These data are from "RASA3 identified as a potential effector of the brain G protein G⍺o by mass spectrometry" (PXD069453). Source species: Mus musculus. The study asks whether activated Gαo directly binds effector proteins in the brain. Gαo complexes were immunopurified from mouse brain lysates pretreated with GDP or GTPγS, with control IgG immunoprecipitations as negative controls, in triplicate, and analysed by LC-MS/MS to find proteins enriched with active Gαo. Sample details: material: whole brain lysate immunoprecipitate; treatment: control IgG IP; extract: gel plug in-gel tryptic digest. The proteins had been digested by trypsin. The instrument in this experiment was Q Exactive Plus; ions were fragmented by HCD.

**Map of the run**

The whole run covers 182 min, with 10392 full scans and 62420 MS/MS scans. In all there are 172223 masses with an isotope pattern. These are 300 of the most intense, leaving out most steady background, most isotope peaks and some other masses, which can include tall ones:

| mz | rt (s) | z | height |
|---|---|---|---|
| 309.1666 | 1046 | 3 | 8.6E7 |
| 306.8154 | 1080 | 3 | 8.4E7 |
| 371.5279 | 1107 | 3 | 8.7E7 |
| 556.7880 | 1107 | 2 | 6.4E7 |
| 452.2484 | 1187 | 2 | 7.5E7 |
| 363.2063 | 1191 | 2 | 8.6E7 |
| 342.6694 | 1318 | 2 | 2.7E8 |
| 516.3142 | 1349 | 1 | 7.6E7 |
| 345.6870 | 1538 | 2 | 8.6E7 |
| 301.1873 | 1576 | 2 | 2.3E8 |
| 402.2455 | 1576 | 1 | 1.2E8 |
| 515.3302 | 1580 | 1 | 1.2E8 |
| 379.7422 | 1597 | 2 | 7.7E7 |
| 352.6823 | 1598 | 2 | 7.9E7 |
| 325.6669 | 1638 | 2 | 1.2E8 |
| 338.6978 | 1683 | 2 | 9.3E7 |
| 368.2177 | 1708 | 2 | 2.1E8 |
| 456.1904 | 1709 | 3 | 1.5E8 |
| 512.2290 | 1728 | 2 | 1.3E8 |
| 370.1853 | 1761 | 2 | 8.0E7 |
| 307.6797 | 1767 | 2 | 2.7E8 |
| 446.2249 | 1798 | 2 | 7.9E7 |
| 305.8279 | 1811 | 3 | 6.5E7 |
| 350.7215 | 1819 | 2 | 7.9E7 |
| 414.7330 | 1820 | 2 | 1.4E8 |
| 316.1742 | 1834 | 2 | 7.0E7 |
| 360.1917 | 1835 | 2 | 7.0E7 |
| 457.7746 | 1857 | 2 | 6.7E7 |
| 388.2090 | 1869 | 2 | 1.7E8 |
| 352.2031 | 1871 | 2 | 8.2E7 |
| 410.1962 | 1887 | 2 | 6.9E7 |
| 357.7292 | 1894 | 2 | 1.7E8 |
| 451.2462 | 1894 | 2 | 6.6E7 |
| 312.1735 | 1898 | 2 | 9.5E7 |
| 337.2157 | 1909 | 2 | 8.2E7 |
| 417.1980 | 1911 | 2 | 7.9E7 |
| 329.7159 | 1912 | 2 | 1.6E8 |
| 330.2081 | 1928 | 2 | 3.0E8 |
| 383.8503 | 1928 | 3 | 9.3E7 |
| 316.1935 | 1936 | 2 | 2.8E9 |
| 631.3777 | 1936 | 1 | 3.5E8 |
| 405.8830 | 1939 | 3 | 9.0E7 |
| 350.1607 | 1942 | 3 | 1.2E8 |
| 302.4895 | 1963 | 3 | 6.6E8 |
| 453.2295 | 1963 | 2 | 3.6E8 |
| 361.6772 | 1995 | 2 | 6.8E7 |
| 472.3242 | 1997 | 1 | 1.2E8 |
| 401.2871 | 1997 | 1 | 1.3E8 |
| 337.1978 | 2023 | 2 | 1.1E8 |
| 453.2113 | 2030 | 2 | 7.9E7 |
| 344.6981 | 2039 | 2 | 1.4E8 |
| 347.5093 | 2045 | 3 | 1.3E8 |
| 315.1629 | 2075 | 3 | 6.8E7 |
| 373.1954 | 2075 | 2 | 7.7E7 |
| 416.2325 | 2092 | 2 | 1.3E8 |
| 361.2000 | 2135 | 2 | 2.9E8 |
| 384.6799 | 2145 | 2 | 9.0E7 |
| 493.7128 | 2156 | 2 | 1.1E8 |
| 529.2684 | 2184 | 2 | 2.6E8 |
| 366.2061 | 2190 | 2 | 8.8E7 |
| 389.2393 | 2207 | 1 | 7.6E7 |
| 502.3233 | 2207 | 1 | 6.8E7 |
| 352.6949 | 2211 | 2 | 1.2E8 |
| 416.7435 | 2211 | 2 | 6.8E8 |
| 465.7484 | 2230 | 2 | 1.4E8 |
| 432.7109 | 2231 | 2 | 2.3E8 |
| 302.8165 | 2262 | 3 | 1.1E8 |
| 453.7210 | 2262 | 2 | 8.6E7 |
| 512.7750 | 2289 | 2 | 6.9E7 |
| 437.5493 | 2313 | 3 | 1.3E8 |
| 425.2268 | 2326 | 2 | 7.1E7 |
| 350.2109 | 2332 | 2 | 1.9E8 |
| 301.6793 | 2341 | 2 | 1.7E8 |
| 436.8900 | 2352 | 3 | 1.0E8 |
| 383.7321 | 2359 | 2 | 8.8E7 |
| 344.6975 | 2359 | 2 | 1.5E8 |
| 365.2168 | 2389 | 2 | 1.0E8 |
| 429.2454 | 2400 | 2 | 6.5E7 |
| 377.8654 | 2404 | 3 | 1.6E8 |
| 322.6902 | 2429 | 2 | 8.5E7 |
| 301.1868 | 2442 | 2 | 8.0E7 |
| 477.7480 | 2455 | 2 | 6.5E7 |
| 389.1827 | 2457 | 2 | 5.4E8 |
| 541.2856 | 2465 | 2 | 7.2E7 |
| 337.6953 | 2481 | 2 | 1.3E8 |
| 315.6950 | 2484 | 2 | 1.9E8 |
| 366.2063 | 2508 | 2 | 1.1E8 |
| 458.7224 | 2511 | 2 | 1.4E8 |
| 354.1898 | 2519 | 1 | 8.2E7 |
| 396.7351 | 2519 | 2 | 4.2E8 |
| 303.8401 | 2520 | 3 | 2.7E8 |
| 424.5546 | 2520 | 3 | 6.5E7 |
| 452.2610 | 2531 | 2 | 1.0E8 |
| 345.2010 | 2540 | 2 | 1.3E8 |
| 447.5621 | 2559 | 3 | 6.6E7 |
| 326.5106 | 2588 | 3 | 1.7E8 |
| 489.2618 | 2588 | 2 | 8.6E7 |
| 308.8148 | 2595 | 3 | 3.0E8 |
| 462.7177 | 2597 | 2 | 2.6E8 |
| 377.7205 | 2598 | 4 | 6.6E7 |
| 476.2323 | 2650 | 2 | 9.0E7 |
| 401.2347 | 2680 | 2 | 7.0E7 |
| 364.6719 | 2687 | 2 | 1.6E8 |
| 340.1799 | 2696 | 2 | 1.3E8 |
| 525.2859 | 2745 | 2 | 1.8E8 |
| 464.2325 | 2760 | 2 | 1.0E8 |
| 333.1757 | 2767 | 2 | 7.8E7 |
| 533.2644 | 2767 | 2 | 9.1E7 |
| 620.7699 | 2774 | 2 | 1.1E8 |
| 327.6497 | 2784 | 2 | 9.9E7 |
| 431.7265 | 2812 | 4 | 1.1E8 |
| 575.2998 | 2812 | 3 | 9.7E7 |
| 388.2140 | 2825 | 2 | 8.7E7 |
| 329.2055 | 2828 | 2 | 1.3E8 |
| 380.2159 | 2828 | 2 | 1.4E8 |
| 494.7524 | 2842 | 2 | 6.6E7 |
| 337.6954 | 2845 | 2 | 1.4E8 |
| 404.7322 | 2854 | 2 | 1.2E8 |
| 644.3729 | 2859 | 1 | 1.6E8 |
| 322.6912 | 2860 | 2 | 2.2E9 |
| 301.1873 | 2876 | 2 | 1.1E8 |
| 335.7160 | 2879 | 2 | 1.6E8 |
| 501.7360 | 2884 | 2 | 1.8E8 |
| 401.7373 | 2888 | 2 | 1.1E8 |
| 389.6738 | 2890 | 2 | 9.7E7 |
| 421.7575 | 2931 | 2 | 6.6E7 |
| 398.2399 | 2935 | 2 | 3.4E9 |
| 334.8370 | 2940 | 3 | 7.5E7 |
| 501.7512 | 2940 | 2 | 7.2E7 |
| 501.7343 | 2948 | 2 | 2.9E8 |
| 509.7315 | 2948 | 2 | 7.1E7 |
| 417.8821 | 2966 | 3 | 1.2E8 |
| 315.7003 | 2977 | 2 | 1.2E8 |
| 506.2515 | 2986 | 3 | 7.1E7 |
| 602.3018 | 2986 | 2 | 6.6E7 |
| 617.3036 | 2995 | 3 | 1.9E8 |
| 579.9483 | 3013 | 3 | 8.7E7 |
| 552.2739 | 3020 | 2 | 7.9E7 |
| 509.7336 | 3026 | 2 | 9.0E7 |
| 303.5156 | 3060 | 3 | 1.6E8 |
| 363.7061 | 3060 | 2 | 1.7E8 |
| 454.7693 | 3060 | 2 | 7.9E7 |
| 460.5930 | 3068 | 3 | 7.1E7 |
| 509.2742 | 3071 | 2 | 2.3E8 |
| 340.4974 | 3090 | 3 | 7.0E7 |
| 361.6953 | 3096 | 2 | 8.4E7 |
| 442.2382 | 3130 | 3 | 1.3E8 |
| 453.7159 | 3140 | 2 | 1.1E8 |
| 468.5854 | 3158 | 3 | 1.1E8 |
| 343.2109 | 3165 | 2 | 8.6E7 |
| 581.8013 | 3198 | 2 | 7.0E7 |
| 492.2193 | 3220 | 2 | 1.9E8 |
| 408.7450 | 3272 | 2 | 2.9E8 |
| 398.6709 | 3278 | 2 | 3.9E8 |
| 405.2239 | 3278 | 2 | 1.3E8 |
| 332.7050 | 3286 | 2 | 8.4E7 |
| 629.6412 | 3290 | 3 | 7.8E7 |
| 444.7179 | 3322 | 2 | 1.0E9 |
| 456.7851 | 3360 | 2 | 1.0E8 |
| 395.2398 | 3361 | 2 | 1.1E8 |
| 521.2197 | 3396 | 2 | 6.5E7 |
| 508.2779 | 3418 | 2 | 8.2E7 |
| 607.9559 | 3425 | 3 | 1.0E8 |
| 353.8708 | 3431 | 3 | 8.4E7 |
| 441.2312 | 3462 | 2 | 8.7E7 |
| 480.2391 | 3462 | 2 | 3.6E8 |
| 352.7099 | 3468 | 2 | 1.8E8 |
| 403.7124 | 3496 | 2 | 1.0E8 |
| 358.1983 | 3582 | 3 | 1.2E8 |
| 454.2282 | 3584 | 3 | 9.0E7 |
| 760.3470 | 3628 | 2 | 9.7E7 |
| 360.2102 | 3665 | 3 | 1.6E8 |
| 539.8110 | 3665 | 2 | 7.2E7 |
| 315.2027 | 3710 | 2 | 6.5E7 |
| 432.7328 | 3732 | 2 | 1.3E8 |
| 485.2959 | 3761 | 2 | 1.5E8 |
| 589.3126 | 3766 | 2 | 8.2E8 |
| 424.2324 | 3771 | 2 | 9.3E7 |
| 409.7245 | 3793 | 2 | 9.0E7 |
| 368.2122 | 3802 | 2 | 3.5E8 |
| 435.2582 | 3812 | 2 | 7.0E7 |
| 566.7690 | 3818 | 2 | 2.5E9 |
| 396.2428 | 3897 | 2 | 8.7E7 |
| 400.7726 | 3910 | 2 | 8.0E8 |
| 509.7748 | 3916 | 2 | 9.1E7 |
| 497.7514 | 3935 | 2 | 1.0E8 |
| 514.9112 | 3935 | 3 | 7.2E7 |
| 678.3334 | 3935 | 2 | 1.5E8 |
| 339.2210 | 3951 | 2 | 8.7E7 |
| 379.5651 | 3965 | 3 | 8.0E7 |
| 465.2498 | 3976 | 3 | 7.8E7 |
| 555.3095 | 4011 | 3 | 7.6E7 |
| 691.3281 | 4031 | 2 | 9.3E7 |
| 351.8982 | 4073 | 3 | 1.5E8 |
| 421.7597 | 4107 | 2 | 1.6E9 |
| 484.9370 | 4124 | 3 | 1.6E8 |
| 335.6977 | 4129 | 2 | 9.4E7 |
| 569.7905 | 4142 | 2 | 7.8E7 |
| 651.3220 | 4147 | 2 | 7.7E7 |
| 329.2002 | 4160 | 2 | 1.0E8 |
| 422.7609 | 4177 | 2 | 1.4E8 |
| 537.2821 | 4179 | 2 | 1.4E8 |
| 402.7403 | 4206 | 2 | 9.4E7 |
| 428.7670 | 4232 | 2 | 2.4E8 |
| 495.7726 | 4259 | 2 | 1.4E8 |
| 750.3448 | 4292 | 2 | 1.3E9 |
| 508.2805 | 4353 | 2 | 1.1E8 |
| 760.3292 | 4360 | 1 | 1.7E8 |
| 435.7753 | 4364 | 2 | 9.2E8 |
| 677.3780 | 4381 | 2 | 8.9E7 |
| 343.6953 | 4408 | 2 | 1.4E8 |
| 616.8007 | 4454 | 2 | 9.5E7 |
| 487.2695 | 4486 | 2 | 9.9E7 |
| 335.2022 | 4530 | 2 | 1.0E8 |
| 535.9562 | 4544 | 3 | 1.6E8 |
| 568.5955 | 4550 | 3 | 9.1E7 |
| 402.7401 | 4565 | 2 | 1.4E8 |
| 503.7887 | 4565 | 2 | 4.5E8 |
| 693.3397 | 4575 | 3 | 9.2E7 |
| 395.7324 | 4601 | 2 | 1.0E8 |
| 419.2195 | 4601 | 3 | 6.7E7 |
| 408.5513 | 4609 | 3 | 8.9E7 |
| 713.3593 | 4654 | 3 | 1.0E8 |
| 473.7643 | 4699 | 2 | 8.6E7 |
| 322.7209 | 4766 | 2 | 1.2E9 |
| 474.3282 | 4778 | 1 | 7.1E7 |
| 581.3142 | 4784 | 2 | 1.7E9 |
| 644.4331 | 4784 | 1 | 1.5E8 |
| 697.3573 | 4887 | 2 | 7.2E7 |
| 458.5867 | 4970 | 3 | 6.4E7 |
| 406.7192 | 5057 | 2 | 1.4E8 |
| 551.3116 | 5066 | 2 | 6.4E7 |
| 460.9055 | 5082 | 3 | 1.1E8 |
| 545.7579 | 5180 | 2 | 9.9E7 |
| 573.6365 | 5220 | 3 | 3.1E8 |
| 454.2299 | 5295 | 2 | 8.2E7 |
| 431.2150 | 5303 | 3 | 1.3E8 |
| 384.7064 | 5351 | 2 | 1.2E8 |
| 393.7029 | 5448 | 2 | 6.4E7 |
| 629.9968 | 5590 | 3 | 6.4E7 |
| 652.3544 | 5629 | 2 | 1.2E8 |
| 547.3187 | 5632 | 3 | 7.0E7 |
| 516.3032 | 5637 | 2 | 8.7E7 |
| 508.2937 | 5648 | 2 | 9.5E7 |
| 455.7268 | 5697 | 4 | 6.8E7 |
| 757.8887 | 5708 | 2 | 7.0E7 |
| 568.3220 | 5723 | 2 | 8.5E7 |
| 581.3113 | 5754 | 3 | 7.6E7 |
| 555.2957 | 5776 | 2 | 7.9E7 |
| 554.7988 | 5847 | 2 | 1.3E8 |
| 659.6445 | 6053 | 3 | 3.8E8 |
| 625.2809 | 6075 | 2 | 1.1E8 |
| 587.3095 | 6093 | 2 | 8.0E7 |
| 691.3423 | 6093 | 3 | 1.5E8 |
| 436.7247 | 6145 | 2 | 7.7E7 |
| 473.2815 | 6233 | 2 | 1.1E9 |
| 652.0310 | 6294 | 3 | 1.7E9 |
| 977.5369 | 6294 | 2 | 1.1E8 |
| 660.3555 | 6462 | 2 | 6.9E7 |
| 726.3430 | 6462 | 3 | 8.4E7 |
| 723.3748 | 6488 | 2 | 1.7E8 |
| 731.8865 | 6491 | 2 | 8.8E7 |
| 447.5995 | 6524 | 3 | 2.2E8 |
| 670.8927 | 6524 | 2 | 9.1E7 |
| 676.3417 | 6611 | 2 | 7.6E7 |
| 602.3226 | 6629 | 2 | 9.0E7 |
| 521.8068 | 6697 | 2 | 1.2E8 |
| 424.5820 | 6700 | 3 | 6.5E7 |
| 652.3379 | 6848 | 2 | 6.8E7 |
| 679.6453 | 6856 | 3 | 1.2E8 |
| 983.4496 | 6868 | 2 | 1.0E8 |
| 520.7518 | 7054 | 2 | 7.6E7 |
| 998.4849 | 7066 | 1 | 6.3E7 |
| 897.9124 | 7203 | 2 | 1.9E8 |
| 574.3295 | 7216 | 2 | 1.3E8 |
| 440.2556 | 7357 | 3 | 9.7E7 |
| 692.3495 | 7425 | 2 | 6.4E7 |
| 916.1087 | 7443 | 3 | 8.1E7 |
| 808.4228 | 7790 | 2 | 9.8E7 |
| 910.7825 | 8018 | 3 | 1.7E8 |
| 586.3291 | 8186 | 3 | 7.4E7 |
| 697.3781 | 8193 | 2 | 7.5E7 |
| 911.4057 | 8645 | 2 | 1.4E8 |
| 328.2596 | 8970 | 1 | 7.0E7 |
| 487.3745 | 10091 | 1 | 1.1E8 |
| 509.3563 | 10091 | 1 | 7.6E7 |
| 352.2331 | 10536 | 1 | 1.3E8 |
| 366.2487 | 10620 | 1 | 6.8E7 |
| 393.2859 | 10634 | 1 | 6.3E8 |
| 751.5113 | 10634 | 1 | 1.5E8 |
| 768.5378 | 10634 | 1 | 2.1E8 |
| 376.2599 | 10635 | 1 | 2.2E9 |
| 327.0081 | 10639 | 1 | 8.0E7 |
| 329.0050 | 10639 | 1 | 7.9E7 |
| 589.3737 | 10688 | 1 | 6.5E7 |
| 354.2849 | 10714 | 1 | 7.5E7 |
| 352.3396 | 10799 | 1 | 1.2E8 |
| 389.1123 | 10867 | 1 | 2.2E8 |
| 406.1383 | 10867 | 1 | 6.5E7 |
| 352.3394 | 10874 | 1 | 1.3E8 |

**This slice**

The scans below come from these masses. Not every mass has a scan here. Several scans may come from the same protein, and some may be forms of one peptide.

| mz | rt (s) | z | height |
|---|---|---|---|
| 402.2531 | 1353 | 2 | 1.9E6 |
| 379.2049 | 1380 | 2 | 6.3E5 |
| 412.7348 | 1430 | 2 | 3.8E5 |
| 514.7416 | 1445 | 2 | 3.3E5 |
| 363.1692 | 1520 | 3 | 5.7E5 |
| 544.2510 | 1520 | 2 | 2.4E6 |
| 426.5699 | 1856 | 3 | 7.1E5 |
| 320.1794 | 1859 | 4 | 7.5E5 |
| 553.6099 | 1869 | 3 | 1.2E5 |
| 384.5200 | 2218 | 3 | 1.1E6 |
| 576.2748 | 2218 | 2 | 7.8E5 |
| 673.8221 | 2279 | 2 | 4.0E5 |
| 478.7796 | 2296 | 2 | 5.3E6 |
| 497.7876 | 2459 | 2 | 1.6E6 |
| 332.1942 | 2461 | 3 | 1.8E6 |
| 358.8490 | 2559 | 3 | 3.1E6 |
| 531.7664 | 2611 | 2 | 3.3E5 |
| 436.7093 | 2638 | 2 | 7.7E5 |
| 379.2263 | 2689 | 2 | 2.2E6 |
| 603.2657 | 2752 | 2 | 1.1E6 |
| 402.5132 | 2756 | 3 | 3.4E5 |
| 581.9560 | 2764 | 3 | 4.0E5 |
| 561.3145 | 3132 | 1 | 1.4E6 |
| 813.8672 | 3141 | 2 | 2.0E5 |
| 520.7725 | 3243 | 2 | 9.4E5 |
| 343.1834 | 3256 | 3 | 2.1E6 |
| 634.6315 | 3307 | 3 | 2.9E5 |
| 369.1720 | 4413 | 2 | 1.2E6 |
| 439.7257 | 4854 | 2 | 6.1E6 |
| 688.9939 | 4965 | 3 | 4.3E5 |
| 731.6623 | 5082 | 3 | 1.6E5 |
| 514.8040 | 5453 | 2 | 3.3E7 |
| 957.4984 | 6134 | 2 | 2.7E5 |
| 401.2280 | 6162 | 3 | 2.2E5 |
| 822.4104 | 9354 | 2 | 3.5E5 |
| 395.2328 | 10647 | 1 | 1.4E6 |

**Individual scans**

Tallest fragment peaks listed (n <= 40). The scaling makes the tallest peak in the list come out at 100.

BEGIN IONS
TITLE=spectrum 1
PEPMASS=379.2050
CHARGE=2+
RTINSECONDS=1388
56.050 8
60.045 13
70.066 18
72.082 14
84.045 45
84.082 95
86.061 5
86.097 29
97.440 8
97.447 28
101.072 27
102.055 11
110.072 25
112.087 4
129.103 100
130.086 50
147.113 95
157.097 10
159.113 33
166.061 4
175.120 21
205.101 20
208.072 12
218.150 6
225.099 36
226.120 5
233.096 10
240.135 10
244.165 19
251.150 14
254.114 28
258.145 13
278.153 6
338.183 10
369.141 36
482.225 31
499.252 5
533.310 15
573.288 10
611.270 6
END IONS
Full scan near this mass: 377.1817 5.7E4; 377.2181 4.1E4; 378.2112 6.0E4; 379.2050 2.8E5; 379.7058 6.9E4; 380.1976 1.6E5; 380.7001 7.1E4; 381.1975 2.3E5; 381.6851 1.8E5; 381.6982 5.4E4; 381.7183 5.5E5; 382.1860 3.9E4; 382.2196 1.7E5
Peak identities:
- y1 +K, 147.113
- y2 +A, 218.150
- y5 +IMA, 533.310
- b2 +SH, 225.099
- b3 +I, 338.183
- y1-H2O, 129.103
- y1-NH3, 130.086
- a1, 60.045
- immonium K-NH3, 84.082
- immonium L/I, 86.097
- immonium H, 110.072
Candidate: SHIMAAK
How sure: 98%
Source protein: T-complex protein 1 subunit epsilon (Cct5, P80316)

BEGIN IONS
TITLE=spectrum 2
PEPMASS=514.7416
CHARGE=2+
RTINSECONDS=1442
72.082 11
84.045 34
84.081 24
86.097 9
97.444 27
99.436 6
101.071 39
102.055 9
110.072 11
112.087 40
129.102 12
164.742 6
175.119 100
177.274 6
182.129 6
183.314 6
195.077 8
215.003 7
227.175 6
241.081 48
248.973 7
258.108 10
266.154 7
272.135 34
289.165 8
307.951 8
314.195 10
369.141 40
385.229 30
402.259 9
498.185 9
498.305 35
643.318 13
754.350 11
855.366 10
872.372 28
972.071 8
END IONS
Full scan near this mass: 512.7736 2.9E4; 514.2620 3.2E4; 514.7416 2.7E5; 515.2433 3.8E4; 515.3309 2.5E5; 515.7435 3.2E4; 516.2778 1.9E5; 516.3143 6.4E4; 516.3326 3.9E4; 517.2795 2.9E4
Peak identities:
- y1 +R, 175.119
- y3 +AR, 402.259
- y4^2 +E, 266.154
- b2 +[Gln->pyro-Glu]-QE, 241.081
- b3 +Q, 369.141
- b4 +E, 498.185
- y2-NH3, 314.195
- y3-NH3, 385.229
- y5-NH3, 643.318
- a1, 84.045
- int EQ, 258.108
- immonium Q, 101.071
- immonium E, 102.055
- immonium R-NH3, 112.087
Candidate: [Gln->pyro-Glu]-QEQEEARR
How sure: 80%
Source protein: Src substrate cortactin (Cttn, Q60598), if the peptide is right

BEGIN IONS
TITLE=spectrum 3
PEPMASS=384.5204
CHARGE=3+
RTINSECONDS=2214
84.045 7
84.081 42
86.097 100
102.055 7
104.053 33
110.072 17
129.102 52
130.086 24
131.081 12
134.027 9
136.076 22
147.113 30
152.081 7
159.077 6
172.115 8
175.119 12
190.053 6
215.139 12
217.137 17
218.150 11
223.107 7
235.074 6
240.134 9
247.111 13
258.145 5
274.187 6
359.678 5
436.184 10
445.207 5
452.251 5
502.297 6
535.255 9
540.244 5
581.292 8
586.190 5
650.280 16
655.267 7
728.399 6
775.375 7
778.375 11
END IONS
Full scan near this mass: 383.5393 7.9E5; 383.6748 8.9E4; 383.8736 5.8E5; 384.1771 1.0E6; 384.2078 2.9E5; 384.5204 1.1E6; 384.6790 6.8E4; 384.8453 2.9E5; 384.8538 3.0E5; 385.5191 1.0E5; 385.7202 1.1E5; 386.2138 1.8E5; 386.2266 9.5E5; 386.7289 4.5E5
Peak identities:
- y1 +K, 147.113
- y3 +C[Carbamidomethyl]E, 436.184
- y4 +V, 535.255
- y5 +D, 650.280
- y6 +K, 778.375
- y1-H2O, 129.102
- y1-NH3, 130.086
- y2-H2O, 258.145
- y7-H2O^2, 445.207
- a2, 217.137
- immonium E-H2O, 84.045
- immonium K-NH3, 84.081
- immonium L/I, 86.097
- immonium E, 102.055
- immonium M, 104.053
Candidate: MLEKDVC[Carbamidomethyl]EK
How sure: 99%
Source protein: Protein RUFY3 (Rufy3, Q9D394)

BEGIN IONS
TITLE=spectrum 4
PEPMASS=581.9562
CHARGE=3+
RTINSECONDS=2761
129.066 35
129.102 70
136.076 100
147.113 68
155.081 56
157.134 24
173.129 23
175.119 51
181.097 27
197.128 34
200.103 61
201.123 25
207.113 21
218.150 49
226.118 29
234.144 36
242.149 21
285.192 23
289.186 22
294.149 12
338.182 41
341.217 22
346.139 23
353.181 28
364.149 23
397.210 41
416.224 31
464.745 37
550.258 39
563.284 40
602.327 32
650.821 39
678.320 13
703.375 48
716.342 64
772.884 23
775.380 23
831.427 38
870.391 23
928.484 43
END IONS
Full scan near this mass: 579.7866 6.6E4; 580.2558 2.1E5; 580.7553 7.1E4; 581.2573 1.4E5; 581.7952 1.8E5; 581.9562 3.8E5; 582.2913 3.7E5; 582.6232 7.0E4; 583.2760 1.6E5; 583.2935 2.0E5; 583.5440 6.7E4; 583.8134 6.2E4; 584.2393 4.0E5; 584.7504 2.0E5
Peak identities:
- y1 +R, 175.119
- y6, 550.258
- y7 +Q, 678.320
- y13^2, 650.821
- y14^2 +M, 716.342
- y15^2 +L, 772.884
- b2 +AG, 129.066
- b3 +A, 200.103
- int GAL, 242.149
Candidate: AGALMARPNSPQSSGSGR
How sure: 90%
Source protein: Ankyrin repeat domain-containing protein 63 (Ankrd63, A2ARS0)

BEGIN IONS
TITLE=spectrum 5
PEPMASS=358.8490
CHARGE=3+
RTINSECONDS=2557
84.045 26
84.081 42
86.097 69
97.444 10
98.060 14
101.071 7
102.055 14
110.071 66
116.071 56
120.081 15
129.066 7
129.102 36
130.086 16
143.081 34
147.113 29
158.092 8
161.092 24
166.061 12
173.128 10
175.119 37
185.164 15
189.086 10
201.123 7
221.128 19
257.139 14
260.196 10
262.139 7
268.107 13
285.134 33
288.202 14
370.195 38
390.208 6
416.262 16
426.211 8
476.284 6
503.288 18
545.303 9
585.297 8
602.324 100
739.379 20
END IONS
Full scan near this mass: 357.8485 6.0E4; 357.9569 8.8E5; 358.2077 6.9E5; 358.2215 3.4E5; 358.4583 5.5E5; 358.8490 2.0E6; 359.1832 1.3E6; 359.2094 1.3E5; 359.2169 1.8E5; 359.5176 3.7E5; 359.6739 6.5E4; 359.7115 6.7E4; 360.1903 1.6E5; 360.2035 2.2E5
Peak identities:
- y1 +R, 175.119
- y2 +L, 288.202
- y3 +Q, 416.262
- y4 +E, 545.303
- y5 +G, 602.324
- y6 +H, 739.379
- y6^2, 370.195
- b2 +ST, 189.086
- y1-NH3, 158.092
- y5-NH3, 585.297
- a2, 161.092
- int FH-CO, 257.139
- int FH, 285.134
- immonium E-H2O, 84.045
- immonium L/I, 86.097
- immonium Q, 101.071
- immonium E, 102.055
- immonium H, 110.071
- immonium F, 120.081
Candidate: STFHGEQLR
How sure: 99%
Source protein: Serine/threonine-protein kinase MARK1 (Mark1, Q8VHJ5)

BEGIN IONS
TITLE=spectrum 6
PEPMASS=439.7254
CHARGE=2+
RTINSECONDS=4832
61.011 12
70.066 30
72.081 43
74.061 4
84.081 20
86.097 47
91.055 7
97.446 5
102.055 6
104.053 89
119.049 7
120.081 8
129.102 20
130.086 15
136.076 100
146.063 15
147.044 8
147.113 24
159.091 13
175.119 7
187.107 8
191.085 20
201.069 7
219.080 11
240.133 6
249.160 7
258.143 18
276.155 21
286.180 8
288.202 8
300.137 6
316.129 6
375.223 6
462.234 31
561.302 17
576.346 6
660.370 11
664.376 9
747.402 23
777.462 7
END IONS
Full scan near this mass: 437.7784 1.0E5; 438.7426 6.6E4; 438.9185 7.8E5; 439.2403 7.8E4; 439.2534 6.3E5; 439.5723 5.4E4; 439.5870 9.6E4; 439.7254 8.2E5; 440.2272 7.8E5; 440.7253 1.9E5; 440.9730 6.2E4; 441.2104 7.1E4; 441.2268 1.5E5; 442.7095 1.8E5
Peak identities:
- y1 +K, 147.113
- y2 +E, 276.155
- y3 +W, 462.234
- y4 +V, 561.302
- y5 +V, 660.370
- y6 +S, 747.402
- b2 +MS, 219.080
- y1-H2O, 129.102
- y1-NH3, 130.086
- y2-H2O, 258.143
- b2-H2O, 201.069
- b3-H2O, 300.137
- a2, 191.085
- int SV, 187.107
- int WE, 316.129
- immonium V, 72.081
- immonium K-NH3, 84.081
- immonium E, 102.055
- immonium M, 104.053
- immonium W, 159.091
Candidate: MSVVWEK
How sure: 99%
Source protein: Dihydropyrimidinase-related protein 4 (Dpysl4, O35098)

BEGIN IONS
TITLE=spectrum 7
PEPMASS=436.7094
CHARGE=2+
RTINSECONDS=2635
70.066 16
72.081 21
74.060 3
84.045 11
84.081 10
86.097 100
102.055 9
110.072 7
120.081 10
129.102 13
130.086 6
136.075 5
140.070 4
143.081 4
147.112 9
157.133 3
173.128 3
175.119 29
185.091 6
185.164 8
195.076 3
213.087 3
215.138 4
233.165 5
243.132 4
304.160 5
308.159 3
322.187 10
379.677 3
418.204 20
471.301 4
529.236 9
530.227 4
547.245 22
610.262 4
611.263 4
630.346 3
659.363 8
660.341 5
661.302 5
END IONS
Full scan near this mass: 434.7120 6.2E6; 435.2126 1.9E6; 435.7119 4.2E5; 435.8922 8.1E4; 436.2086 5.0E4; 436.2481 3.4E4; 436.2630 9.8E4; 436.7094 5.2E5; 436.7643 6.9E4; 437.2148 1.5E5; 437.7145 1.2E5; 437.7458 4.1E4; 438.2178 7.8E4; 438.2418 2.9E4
Peak identities:
- y1 +R, 175.119
- y2 +E, 304.160
- y3 +N, 418.204
- y4 +E, 547.245
- b2 +[Gln->pyro-Glu]-QT, 213.087
- y4-H2O, 529.236
- b2-H2O, 195.076
- b3-H2O, 308.159
- a1, 84.045
- a2, 185.091
- int TL, 215.138
- int LE, 243.132
- immonium T, 74.060
- immonium L/I, 86.097
- immonium E, 102.055
Candidate: [Gln->pyro-Glu]-QTLENER
How sure: 99%
Source protein: Myosin-9 (Myh9, Q8VDD5)

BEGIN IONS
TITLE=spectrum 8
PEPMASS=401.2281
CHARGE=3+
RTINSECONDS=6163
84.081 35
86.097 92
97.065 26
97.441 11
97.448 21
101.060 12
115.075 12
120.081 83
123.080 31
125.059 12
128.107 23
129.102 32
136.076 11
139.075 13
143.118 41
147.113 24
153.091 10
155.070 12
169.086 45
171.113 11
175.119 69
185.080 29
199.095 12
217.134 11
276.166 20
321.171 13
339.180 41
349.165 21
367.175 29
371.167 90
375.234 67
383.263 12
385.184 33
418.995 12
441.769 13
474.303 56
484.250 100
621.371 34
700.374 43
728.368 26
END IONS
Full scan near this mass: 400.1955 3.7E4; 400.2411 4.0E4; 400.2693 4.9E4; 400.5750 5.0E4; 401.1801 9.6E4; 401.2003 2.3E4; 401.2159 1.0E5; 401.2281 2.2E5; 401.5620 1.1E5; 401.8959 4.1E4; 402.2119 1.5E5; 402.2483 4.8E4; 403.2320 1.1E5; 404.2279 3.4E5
Peak identities:
- y1 +R, 175.119
- y2 +T, 276.166
- y3 +V, 375.234
- y4 +V, 474.303
- y5 +F, 621.371
- b3 +[Acetyl]-RGD, 371.167
- b4 +L, 484.250
- b6 +PF, 728.368
- a6, 700.374
- immonium L/I, 86.097
- immonium F, 120.081
Candidate: [Acetyl]-RGDLPFVVTR
How sure: 75%
Source protein: Myosin-9 (Myh9, Q8VDD5), if the peptide is right

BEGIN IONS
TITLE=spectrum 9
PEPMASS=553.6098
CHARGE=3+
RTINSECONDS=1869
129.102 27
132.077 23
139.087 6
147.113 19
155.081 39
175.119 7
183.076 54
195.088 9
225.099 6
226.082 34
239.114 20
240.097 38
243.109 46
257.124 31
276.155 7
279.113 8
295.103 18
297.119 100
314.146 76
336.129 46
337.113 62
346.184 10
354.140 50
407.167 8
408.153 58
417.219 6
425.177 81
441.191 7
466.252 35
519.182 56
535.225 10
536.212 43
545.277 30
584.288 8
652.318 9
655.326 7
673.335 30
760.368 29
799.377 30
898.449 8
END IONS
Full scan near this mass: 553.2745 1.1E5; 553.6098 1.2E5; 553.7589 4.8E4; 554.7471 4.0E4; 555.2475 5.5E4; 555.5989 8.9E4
Peak identities:
- y1 +R, 175.119
- y4 +GGG, 346.184
- y5 +A, 417.219
- y7 +GA, 545.277
- y9 +GA, 673.335
- y10 +S, 760.368
- b8, 584.288
- b9 +A, 655.326
- b11 +SG, 799.377
- b12 +V, 898.449
Candidate: RGGGAAGGASGVSGAGAAGGGR with an M+1 precursor
How sure: 90%
Source protein: Kelch domain-containing protein 10 (Klhdc10, Q6PAR0)

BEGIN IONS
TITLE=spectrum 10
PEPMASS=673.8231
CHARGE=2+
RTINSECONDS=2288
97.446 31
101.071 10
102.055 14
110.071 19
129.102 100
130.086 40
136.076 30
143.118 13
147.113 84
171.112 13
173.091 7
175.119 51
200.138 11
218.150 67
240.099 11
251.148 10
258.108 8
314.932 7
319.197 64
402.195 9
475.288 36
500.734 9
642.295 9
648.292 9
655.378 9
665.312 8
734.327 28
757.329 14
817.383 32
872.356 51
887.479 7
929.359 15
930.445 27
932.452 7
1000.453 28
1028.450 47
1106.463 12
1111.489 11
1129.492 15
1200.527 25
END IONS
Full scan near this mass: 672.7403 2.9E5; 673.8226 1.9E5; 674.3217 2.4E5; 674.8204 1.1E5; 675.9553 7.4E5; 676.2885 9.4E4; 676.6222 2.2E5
Peak identities:
- y1 +K, 147.113
- y2 +A, 218.150
- y3 +T, 319.197
- y5 +GV, 475.288
- b6, 757.329
- b7 +D, 872.356
- b9 +GV, 1028.450
- b10 +T, 1129.492
- b11 +A, 1200.527
- y1-H2O, 129.102
- y1-NH3, 130.086
- y2-H2O, 200.138
- b10-H2O, 1111.489
- a9, 1000.453
- p-NH3^2, 665.312
- int TA, 173.091
Candidate: LPC[Carbamidomethyl]RDDDGVTAK
How sure: 99%
Source protein: ARF GTPase-activating protein GIT1 (Git1, Q68FF6)

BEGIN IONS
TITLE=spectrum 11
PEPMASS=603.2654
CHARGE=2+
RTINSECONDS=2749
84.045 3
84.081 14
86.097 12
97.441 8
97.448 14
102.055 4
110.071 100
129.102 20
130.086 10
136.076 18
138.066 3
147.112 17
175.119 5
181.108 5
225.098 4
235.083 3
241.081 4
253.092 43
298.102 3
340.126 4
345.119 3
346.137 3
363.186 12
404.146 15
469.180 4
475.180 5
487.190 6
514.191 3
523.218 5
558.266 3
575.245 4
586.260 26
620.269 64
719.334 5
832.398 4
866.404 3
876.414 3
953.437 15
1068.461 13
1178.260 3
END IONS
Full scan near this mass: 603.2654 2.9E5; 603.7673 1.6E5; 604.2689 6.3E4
Peak identities:
- y1 +K, 147.112
- y3 +SE, 363.186
- y4 +C[Carbamidomethyl], 523.218
- y5 +P, 620.269
- y6 +V, 719.334
- y7 +F, 866.404
- y8 +S, 953.437
- y9 +D, 1068.461
- b2 +HD, 253.092
- b3 +S, 340.126
- b4 +F, 487.190
- b5 +V, 586.260
- y1-H2O, 129.102
- y1-NH3, 130.086
- b2-H2O, 235.083
- b4-H2O, 469.180
- a2, 225.098
- a5, 558.266
- int PC[Carbamidomethyl]S, 345.119
- immonium E-H2O, 84.045
- immonium K-NH3, 84.081
- immonium E, 102.055
- immonium H, 110.071
Candidate: HDSFVPC[Carbamidomethyl]SEK
How sure: 99%
Source protein: ARF GTPase-activating protein GIT1 (Git1, Q68FF6)

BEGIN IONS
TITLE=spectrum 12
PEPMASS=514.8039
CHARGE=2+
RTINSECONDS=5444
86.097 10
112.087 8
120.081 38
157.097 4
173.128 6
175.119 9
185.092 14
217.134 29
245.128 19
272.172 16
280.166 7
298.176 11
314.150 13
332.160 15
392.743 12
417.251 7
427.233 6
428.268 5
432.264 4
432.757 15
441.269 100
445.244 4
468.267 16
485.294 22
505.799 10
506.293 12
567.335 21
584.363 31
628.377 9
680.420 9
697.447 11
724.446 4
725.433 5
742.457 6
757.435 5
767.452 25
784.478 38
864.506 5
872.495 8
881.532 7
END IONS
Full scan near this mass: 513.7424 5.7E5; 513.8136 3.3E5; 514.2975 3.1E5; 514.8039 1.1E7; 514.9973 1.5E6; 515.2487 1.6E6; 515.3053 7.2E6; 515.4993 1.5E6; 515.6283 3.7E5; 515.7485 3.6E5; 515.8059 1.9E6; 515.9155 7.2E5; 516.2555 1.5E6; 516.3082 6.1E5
Peak identities: no ion series assigned
Candidate: unassigned

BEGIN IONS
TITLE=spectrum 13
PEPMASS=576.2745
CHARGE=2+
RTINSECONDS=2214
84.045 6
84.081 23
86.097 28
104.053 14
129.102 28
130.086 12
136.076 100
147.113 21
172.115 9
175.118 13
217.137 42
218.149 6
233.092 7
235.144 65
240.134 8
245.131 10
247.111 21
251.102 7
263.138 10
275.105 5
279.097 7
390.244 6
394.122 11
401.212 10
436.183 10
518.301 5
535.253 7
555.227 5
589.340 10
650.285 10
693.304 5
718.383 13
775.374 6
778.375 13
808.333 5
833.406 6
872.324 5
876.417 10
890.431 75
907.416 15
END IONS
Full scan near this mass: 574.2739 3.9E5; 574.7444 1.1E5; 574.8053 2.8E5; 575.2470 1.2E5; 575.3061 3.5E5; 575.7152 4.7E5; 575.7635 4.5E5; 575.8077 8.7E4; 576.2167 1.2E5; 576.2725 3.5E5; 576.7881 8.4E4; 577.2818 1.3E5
Same neutral mass as scan 3, in a different charge state and at about the same time. Recurring here: scan 3's y1, y3, y4, y5 and y6.
Peak identities:
- y1 +K, 147.113
- y3 +C[Carbamidomethyl]E, 436.183
- y4 +V, 535.253
- y5 +D, 650.285
- y6 +K, 778.375
- y7 +E, 907.416
- b2 +ML, 245.131
- y1-H2O, 129.102
- y1-NH3, 130.086
- a2, 217.137
- immonium E-H2O, 84.045
- immonium K-NH3, 84.081
- immonium L/I, 86.097
- immonium M, 104.053
Candidate: MLEKDVC[Carbamidomethyl]EK
How sure: 99%
Source protein: Protein RUFY3 (Rufy3, Q9D394)

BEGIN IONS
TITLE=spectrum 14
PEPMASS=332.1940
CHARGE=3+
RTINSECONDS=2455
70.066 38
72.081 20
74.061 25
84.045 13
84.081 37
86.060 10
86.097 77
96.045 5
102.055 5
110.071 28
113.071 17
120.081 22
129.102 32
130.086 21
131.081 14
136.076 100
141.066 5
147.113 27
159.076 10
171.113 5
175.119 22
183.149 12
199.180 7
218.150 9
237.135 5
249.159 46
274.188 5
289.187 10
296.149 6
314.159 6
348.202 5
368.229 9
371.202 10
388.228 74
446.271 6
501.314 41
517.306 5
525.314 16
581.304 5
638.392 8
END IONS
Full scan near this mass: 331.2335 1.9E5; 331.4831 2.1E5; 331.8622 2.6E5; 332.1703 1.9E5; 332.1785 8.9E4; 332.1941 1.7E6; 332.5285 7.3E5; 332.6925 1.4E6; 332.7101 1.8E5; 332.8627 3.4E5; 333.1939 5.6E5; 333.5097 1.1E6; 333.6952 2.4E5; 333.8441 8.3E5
Peak identities:
- y1 +K, 147.113
- y1^2, 74.061
- y2 +A, 218.150
- y3 +A, 289.187
- y5 +HV, 525.314
- y6 +L, 638.392
- y7^2 +P, 368.229
- b2 +GT, 159.076
- y1-H2O, 129.102
- y1-NH3, 130.086
- b2-H2O, 141.066
- a2, 131.081
- int PLH, 348.202
- immonium P, 70.066
- immonium V, 72.081
- immonium K-NH3, 84.081
- immonium L/I, 86.097
- immonium H, 110.071
Candidate: GTTPLHVAAK
How sure: 99%
Source protein: ARF GTPase-activating protein GIT1 (Git1, Q68FF6)

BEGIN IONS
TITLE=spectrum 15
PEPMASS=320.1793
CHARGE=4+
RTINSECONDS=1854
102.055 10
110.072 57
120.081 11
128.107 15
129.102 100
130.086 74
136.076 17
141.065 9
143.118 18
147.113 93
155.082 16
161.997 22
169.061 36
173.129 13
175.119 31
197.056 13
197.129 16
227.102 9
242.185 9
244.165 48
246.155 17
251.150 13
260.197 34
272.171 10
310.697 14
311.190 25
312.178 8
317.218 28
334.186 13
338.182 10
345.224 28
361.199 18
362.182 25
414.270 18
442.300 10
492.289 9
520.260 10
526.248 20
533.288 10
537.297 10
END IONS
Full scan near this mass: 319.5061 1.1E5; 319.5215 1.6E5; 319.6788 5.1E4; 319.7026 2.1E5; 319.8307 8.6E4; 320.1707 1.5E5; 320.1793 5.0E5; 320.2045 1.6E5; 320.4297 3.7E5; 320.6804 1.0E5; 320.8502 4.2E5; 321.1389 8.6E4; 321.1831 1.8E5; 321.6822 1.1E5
Peak identities:
- y1 +K, 147.113
- y2 +I, 260.197
- y3 +G, 317.218
- y4 +P, 414.270
- y1-H2O, 129.102
- y1-NH3, 130.086
- y2-H2O, 242.185
- b2-NH3, 227.102
- b4-NH3, 520.260
- immonium E, 102.055
- immonium H, 110.072
Candidate: KDHRPETPGIK
How sure: 99%
Source protein: PH and SEC7 domain-containing protein 3 (Psd3, Q2PFD7)

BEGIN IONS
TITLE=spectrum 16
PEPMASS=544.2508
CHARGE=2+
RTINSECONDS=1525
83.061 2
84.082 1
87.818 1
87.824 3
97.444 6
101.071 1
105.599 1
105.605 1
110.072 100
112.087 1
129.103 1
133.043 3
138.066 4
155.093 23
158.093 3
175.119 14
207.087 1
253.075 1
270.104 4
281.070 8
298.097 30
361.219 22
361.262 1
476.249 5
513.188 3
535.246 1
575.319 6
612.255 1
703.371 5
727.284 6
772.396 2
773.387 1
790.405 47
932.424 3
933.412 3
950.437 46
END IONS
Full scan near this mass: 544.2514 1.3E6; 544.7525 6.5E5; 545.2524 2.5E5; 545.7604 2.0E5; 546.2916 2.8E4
Peak identities:
- y1 +R, 175.119
- y3 +SV, 361.219
- y4 +D, 476.249
- y5 +V, 575.319
- y6 +Q, 703.371
- y7 +S, 790.405
- y8 +C[Carbamidomethyl], 950.437
- b2 +HC[Carbamidomethyl], 298.097
- b4 +SQ, 513.188
- b5 +V, 612.255
- b6 +D, 727.284
- y1-NH3, 158.093
- y7-H2O, 772.396
- y7-NH3, 773.387
- y8-H2O, 932.424
- y8-NH3, 933.412
- a2, 270.104
- p-H2O^2, 535.246
- immonium Q, 101.071
- immonium H, 110.072
- immonium R-NH3, 112.087
- immonium C(cam), 133.043
Candidate: HC[Carbamidomethyl]SQVDSVR
How sure: 99%
Source protein: Src substrate cortactin (Cttn, Q60598)

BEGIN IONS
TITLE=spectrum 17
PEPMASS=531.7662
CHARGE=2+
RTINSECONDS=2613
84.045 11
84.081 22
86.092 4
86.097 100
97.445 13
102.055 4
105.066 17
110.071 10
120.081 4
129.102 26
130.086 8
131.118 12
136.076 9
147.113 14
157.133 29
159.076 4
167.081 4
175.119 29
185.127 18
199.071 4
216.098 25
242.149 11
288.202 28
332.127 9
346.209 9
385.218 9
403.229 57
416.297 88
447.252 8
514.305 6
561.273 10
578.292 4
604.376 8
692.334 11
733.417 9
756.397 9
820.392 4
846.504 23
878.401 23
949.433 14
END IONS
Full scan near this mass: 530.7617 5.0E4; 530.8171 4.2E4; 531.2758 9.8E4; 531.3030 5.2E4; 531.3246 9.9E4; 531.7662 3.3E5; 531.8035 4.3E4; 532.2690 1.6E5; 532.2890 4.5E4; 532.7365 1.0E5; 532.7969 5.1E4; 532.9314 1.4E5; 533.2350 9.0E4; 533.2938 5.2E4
Peak identities: no ion series assigned
Candidate: unknown

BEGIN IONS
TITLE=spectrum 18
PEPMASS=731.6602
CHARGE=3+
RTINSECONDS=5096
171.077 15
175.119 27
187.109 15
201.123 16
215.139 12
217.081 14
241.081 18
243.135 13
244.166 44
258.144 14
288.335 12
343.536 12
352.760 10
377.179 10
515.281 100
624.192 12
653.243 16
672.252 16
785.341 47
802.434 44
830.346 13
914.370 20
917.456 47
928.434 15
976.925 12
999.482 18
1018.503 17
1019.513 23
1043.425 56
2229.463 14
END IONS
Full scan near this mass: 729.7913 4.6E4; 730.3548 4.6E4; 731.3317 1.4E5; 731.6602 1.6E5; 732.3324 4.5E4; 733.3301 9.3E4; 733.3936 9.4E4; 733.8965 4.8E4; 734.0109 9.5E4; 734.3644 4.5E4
Peak identities:
- y2 +PK, 244.166
- y5 +PSS, 515.281
- y5^2, 258.144
- y8 +SSL, 802.434
- y9 +D, 917.456
- y10 +T, 1018.503
- b7, 672.252
- b8 +I, 785.341
- b10 +EE, 1043.425
- b16-H2O^2, 830.346
- int SL, 201.123
- int IE-CO, 215.139
- int TD, 217.081
- int IE, 243.135
- y10+i, 1019.513
Candidate: SASSHSDIEEMTDSSLPSSPK with an M+1 precursor
How sure: 90%
Source protein: Neuron navigator 2 (Nav2, V9GXT3)

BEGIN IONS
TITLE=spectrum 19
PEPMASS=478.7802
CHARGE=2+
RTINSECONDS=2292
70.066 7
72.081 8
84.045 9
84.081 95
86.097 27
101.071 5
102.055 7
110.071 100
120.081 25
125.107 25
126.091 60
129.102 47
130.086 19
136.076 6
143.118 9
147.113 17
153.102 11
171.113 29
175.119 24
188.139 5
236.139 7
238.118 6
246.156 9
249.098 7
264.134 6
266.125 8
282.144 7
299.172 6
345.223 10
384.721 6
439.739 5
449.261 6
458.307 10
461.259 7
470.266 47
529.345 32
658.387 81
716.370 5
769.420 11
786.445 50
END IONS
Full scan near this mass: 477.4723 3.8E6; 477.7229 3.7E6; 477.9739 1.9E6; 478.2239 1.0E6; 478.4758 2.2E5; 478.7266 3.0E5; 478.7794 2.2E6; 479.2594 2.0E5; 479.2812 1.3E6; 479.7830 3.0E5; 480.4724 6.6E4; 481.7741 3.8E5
Peak identities:
- y1 +R, 175.119
- y2 +A, 246.156
- y6, 658.387
- y8 +AG, 786.445
- b2 +AV, 171.113
- b4 +AG, 299.172
- y8-NH3, 769.420
- y8-H2O^2, 384.721
- b2-H2O, 153.102
- a2, 143.118
- p-NH3^2, 470.266
- immonium V, 72.081
- immonium L/I, 86.097
Candidate: AVAGLLADAR
How sure: 55%
Source protein: Proteasome subunit alpha type-3 (Psma3, O70435), if the peptide is right

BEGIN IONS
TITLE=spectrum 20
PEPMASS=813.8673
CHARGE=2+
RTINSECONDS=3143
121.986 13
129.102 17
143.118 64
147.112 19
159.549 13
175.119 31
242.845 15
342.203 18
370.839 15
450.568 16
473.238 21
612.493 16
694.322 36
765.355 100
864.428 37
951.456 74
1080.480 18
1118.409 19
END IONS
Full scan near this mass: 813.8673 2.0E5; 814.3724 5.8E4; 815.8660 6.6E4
Peak identities:
- y1 +K, 147.112
- y6, 694.322
- y7 +A, 765.355
- y8 +V, 864.428
- y9 +S, 951.456
- y10 +E, 1080.480
- y1-H2O, 129.102
- a2, 143.118
Candidate: GISSDSESVASC[Carbamidomethyl]NSVK
How sure: 90%
Source protein: Neuron navigator 2 (Nav2, V9GXT3)

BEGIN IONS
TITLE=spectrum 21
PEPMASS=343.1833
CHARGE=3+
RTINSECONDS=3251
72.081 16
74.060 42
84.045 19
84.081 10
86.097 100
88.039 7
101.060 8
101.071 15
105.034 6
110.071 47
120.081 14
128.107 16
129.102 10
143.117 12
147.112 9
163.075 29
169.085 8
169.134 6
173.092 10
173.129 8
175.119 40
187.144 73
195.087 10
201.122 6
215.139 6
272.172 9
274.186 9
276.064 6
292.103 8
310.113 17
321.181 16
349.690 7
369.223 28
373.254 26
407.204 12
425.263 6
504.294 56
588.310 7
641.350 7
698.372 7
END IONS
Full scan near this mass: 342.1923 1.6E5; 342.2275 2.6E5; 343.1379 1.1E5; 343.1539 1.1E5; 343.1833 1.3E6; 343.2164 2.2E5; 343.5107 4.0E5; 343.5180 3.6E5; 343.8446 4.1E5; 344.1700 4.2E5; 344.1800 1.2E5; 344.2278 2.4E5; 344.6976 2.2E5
Peak identities:
- y1 +R, 175.119
- y2 +V, 274.186
- y3 +V, 373.254
- y4 +M, 504.294
- y5 +H, 641.350
- y5^2, 321.181
- y6 +G, 698.372
- y6^2, 349.690
- y7^2 +D, 407.204
- b2 +TL, 215.139
- a1, 74.060
- a2, 187.144
- int GH, 195.087
- int DGH, 310.113
- immonium V, 72.081
- immonium L/I, 86.097
- immonium D, 88.039
- immonium H, 110.071
Candidate: TLDGHMVVR
How sure: 99%
Source protein: Neural cell adhesion molecule 1 (Ncam1, P13595)

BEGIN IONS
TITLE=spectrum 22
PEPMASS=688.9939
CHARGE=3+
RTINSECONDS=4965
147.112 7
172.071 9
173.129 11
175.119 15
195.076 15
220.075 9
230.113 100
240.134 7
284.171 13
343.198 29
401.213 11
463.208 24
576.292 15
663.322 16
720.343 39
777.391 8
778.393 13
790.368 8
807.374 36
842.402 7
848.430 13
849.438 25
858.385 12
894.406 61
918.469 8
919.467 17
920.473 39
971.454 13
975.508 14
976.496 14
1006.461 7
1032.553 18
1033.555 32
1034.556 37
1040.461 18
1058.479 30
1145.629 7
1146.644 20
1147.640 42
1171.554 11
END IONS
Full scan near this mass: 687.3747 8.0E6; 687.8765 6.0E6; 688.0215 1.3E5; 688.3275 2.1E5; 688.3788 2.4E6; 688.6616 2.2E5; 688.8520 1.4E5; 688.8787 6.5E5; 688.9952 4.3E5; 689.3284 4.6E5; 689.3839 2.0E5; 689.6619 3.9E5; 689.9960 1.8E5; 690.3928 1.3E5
Peak identities:
- y1 +R, 175.119
- y3 +C[Carbamidomethyl]Q, 463.208
- y4 +L, 576.292
- y5 +S, 663.322
- y6 +G, 720.343
- y7 +S, 807.374
- y8 +S, 894.406
- b8, 842.402
- b9 +E, 971.454
- b10 +S, 1058.479
- b11 +L, 1171.554
- b10-H2O, 1040.461
Candidate: KPPEFEGGESLSSGSLC[Carbamidomethyl]QR
How sure: 99%
Source protein: Serine/threonine-protein kinase MARK1 (Mark1, Q8VHJ5)

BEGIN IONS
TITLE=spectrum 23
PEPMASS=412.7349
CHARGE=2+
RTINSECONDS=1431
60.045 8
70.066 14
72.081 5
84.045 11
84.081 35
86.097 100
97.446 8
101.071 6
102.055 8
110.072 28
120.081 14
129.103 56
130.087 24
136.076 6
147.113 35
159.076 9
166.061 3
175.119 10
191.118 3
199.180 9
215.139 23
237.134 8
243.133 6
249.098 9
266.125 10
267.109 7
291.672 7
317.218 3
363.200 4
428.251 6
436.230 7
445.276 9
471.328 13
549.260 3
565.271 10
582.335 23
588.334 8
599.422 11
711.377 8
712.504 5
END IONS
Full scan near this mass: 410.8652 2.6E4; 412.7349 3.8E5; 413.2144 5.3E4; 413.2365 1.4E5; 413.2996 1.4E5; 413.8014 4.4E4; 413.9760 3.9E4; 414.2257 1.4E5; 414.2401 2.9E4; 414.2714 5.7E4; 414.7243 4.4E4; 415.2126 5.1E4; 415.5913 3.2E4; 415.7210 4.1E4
Peak identities:
- y1 +K, 147.113
- y3 +GI, 317.218
- y4 +Q, 445.276
- y5 +H, 582.335
- y5^2, 291.672
- y6 +E, 711.377
- b2 +LE, 243.133
- b5 +HQG, 565.271
- y1-H2O, 129.103
- y1-NH3, 130.087
- y4-NH3, 428.251
- a2, 215.139
- int EH-H2O, 249.098
- int HQ, 266.125
- int EH, 267.109
- int HQGI, 436.230
- immonium E-H2O, 84.045
- immonium K-NH3, 84.081
- immonium L/I, 86.097
- immonium Q, 101.071
- immonium E, 102.055
- immonium H, 110.072
Candidate: LEHQGIK
How sure: 99%
Source protein: Vacuolar protein sorting-associated protein 26B (Vps26b, Q8C0E2)

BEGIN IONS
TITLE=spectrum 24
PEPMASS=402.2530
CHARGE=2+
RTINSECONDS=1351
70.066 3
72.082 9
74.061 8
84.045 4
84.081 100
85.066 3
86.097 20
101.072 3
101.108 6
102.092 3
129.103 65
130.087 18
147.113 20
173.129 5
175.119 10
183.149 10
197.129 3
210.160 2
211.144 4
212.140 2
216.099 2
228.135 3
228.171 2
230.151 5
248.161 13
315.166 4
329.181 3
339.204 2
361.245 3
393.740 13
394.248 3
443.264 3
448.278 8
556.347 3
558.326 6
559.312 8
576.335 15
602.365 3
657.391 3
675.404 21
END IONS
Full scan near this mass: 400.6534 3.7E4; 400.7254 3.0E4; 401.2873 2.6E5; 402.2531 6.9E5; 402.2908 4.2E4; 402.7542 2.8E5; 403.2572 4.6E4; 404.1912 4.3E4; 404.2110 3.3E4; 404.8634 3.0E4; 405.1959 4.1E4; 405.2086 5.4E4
Peak identities:
- y1 +K, 147.113
- y2 +T, 248.161
- y3 +L, 361.245
- y4 +S, 448.278
- y5 +Q, 576.335
- y6 +V, 675.404
- b2 +KV, 228.171
- b4 +QS, 443.264
- b5 +L, 556.347
- b6 +T, 657.391
- y1-H2O, 129.103
- y1-NH3, 130.087
- y2-H2O, 230.151
- y5-H2O, 558.326
- y5-NH3, 559.312
- b2-H2O, 210.160
- b2-NH3, 211.144
- b3-NH3, 339.204
- a1, 101.108
- p-NH3^2, 393.740
- int QS, 216.099
- int VQ, 228.135
- int VQS, 315.166
- int QSL, 329.181
- immonium V, 72.082
- immonium T, 74.061
- immonium Q-NH3, 84.045
- immonium K-NH3, 84.081
- immonium L/I, 86.097
- immonium Q, 101.072
Candidate: KVQSLTK
How sure: 99%
Source protein: Excitatory amino acid transporter 1 (Slc1a3, P56564)

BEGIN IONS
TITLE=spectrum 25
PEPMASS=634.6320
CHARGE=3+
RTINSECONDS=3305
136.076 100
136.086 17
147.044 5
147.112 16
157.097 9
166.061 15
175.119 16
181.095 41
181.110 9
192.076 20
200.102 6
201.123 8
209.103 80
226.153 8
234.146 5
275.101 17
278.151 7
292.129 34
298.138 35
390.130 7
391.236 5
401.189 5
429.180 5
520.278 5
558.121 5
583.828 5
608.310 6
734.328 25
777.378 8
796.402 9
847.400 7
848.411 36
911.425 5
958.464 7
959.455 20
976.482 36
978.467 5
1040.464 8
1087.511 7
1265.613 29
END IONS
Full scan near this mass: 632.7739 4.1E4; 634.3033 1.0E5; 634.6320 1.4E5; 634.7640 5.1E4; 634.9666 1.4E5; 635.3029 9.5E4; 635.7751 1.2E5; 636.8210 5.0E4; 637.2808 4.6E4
Peak identities:
- y1 +R, 175.119
- y5, 608.310
- y7 +ST, 796.402
- y8 +D, 911.425
- y9 +E, 1040.464
- y11 +PK, 1265.613
- y15^2, 847.400
- b2 +AH, 209.103
- b7, 734.328
- a2, 181.110
- int PAE, 298.138
- int PAEM, 429.180
Candidate: AHPAEMPKEDSTTFANR
How sure: 99%
Source protein: LIM domain only 7 (Lmo7, E9PYF4)

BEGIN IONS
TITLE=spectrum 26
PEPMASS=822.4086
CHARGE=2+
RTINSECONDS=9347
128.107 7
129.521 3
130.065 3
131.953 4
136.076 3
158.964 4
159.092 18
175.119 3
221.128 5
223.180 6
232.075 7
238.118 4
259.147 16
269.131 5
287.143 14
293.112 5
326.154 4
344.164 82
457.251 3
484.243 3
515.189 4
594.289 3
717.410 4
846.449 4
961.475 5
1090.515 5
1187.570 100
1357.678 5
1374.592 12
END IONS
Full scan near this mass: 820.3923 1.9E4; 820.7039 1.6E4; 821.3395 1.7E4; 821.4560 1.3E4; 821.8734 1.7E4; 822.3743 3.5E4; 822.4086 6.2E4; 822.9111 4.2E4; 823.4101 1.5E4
Peak identities:
- y1 +R, 175.119
- y6, 717.410
- y7 +E, 846.449
- y8 +D, 961.475
- y9 +E, 1090.515
- y10 +P, 1187.570
- y10^2, 594.289
- y12 +GI, 1357.678
- b2 +[Delta:H(2)C(2)]-IM[Oxidation], 287.143
- b3 +G, 344.164
- b4 +I, 457.251
- b2-H2O, 269.131
- b3-H2O, 326.154
- a2, 259.147
Candidate: [Delta:H(2)C(2)]-IM[Oxidation]GIPEDEQMGLLR
How sure: 85%
Source protein: Myosin-9 (Myh9, Q8VDD5)

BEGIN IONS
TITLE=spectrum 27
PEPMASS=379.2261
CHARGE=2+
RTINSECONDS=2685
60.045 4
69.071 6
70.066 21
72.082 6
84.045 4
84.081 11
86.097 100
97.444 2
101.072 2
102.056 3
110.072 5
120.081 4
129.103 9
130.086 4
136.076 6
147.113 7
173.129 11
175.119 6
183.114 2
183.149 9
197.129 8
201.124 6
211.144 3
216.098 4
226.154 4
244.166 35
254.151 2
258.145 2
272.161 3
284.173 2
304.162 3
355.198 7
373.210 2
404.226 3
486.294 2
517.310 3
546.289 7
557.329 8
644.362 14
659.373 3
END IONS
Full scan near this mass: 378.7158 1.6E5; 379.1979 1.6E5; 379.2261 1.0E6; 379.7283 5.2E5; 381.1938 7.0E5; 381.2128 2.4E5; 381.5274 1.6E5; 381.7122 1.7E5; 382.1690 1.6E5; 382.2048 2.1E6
Peak identities:
- y1 +K, 147.113
- y2 +P, 244.166
- y3 +E, 373.210
- y4 +I, 486.294
- y5 +A, 557.329
- y6 +S, 644.362
- b2 +IS, 201.124
- b3 +A, 272.161
- y1-H2O, 129.103
- y1-NH3, 130.086
- y2-H2O, 226.154
- y3-H2O, 355.198
- b2-H2O, 183.114
- b3-H2O, 254.151
- a2, 173.129
- immonium S, 60.045
- immonium P, 70.066
- immonium E-H2O, 84.045
- immonium K-NH3, 84.081
- immonium L/I, 86.097
- immonium E, 102.056
Candidate: ISAIEPK
How sure: 99%
Source protein: LIM domain only 7 (Lmo7, E9PYF4)

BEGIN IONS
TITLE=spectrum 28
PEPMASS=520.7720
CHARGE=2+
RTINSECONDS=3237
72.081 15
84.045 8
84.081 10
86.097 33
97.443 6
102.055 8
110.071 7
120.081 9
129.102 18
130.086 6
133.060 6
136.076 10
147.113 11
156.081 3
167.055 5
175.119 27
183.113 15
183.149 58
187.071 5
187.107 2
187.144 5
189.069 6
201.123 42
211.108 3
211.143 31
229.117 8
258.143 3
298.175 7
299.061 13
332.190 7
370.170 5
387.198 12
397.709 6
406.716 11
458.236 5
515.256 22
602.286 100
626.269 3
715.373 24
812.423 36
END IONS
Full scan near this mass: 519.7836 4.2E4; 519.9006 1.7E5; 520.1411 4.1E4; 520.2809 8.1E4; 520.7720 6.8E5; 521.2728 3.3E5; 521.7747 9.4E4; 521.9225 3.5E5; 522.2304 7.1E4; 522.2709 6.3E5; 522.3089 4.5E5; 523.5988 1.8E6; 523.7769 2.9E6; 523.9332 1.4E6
Peak identities:
- y1 +R, 175.119
- y3 +PD, 387.198
- y4 +A, 458.236
- y5 +G, 515.256
- y6 +S, 602.286
- y7 +L, 715.373
- y8 +P, 812.423
- y8^2, 406.716
- b2 +EV, 229.117
- y3-NH3, 370.170
- y8-H2O^2, 397.709
- b2-H2O, 211.108
- a1, 102.055
- a2, 201.123
- a3, 298.175
- int PL-CO, 183.149
- int PL, 211.143
- int LSG, 258.143
- immonium V, 72.081
- immonium E-H2O, 84.045
- immonium L/I, 86.097
Candidate: EVPLSGAPDR
How sure: 99%
Source protein: LIM domain only 7 (Lmo7, E9PYF4)

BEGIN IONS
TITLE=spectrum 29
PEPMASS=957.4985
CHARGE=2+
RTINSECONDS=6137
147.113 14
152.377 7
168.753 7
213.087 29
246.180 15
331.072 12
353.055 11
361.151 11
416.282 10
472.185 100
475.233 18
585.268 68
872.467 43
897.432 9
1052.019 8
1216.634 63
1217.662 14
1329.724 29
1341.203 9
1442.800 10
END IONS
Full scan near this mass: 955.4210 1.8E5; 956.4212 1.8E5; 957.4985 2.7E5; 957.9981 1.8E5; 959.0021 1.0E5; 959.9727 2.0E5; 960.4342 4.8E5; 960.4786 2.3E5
Peak identities: no ion series assigned
Candidate: unknown

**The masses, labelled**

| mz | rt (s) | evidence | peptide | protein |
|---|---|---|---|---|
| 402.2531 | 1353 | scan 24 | KVQSLTK | Slc1a3 |
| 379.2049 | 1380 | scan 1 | SHIMAAK | Cct5 |
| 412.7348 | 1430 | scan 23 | LEHQGIK | Vps26b |
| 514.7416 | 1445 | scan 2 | [Gln->pyro-Glu]-QEQEEARR (uncertain) | Cttn, if the peptide is right |
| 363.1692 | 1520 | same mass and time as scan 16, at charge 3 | HC[Carbamidomethyl]SQVDSVR | Cttn |
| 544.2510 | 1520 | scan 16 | HC[Carbamidomethyl]SQVDSVR | Cttn |
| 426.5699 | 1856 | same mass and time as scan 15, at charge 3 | KDHRPETPGIK | Psd3 |
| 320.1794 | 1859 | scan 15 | KDHRPETPGIK | Psd3 |
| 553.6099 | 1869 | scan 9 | RGGGAAGGASGVSGAGAAGGGR with an M+1 precursor | Klhdc10 |
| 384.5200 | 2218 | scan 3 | MLEKDVC[Carbamidomethyl]EK | Rufy3 |
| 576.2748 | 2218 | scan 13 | MLEKDVC[Carbamidomethyl]EK | Rufy3 |
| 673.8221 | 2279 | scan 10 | LPC[Carbamidomethyl]RDDDGVTAK | Git1 |
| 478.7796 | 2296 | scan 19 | AVAGLLADAR (uncertain) | Psma3, if the peptide is right |
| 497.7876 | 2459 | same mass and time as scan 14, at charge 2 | GTTPLHVAAK | Git1 |
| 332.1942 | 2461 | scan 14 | GTTPLHVAAK | Git1 |
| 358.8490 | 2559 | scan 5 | STFHGEQLR | Mark1 |
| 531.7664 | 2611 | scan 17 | unassigned | - |
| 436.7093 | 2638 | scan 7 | [Gln->pyro-Glu]-QTLENER | Myh9 |
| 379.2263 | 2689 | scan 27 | ISAIEPK | Lmo7 |
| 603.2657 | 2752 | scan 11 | HDSFVPC[Carbamidomethyl]SEK | Git1 |
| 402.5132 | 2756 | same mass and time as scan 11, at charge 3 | HDSFVPC[Carbamidomethyl]SEK | Git1 |
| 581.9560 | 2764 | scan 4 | AGALMARPNSPQSSGSGR | Ankrd63 |
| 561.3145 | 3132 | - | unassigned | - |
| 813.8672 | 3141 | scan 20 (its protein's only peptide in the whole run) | GISSDSESVASC[Carbamidomethyl]NSVK | Nav2 (rests on one peptide) |
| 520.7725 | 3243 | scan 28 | EVPLSGAPDR | Lmo7 |
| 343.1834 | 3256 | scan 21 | TLDGHMVVR | Ncam1 |
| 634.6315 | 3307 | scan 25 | AHPAEMPKEDSTTFANR | Lmo7 |
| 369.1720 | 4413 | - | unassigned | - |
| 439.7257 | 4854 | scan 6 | MSVVWEK | Dpysl4 |
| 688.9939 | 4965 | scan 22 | KPPEFEGGESLSSGSLC[Carbamidomethyl]QR | Mark1 |
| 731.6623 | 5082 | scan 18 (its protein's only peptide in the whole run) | SASSHSDIEEMTDSSLPSSPK with an M+1 precursor | Nav2 (rests on one peptide) |
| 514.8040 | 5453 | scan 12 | unassigned | - |
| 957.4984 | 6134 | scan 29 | unassigned | - |
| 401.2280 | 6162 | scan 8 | [Acetyl]-RGDLPFVVTR (uncertain) | Myh9, if the peptide is right |
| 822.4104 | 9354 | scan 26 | [Delta:H(2)C(2)]-IM[Oxidation]GIPEDEQMGLLR | Myh9 |
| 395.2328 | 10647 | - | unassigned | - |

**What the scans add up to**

- Scans 5 and 22: 2 peptides of Serine/threonine-protein kinase MARK1 (Mark1, Q8VHJ5). These scans cover residues 371-389 and 612-620 of its 795 residues.
- Scans 7 and 26: 2 peptides of Myosin-9 (Myh9, Q8VDD5). These scans cover residues 328-341 and 1220-1226 of its 1960 residues. Scan 8 may belong here too.
- Scans 10, 11 and 14: 3 peptides of ARF GTPase-activating protein GIT1 (Git1, Q68FF6). These scans cover residues 120-131, 167-176 and 677-686 of its 770 residues.
- Scans 18 and 20: 2 peptides of Neuron navigator 2 (Nav2, V9GXT3). These scans cover residues 1198-1213 and 1734-1754 of its 2371 residues.
- Scans 25, 27 and 28: 3 peptides of LIM domain only 7 (Lmo7, E9PYF4). These scans cover residues 247-253, 528-537 and 783-799 of its 1699 residues.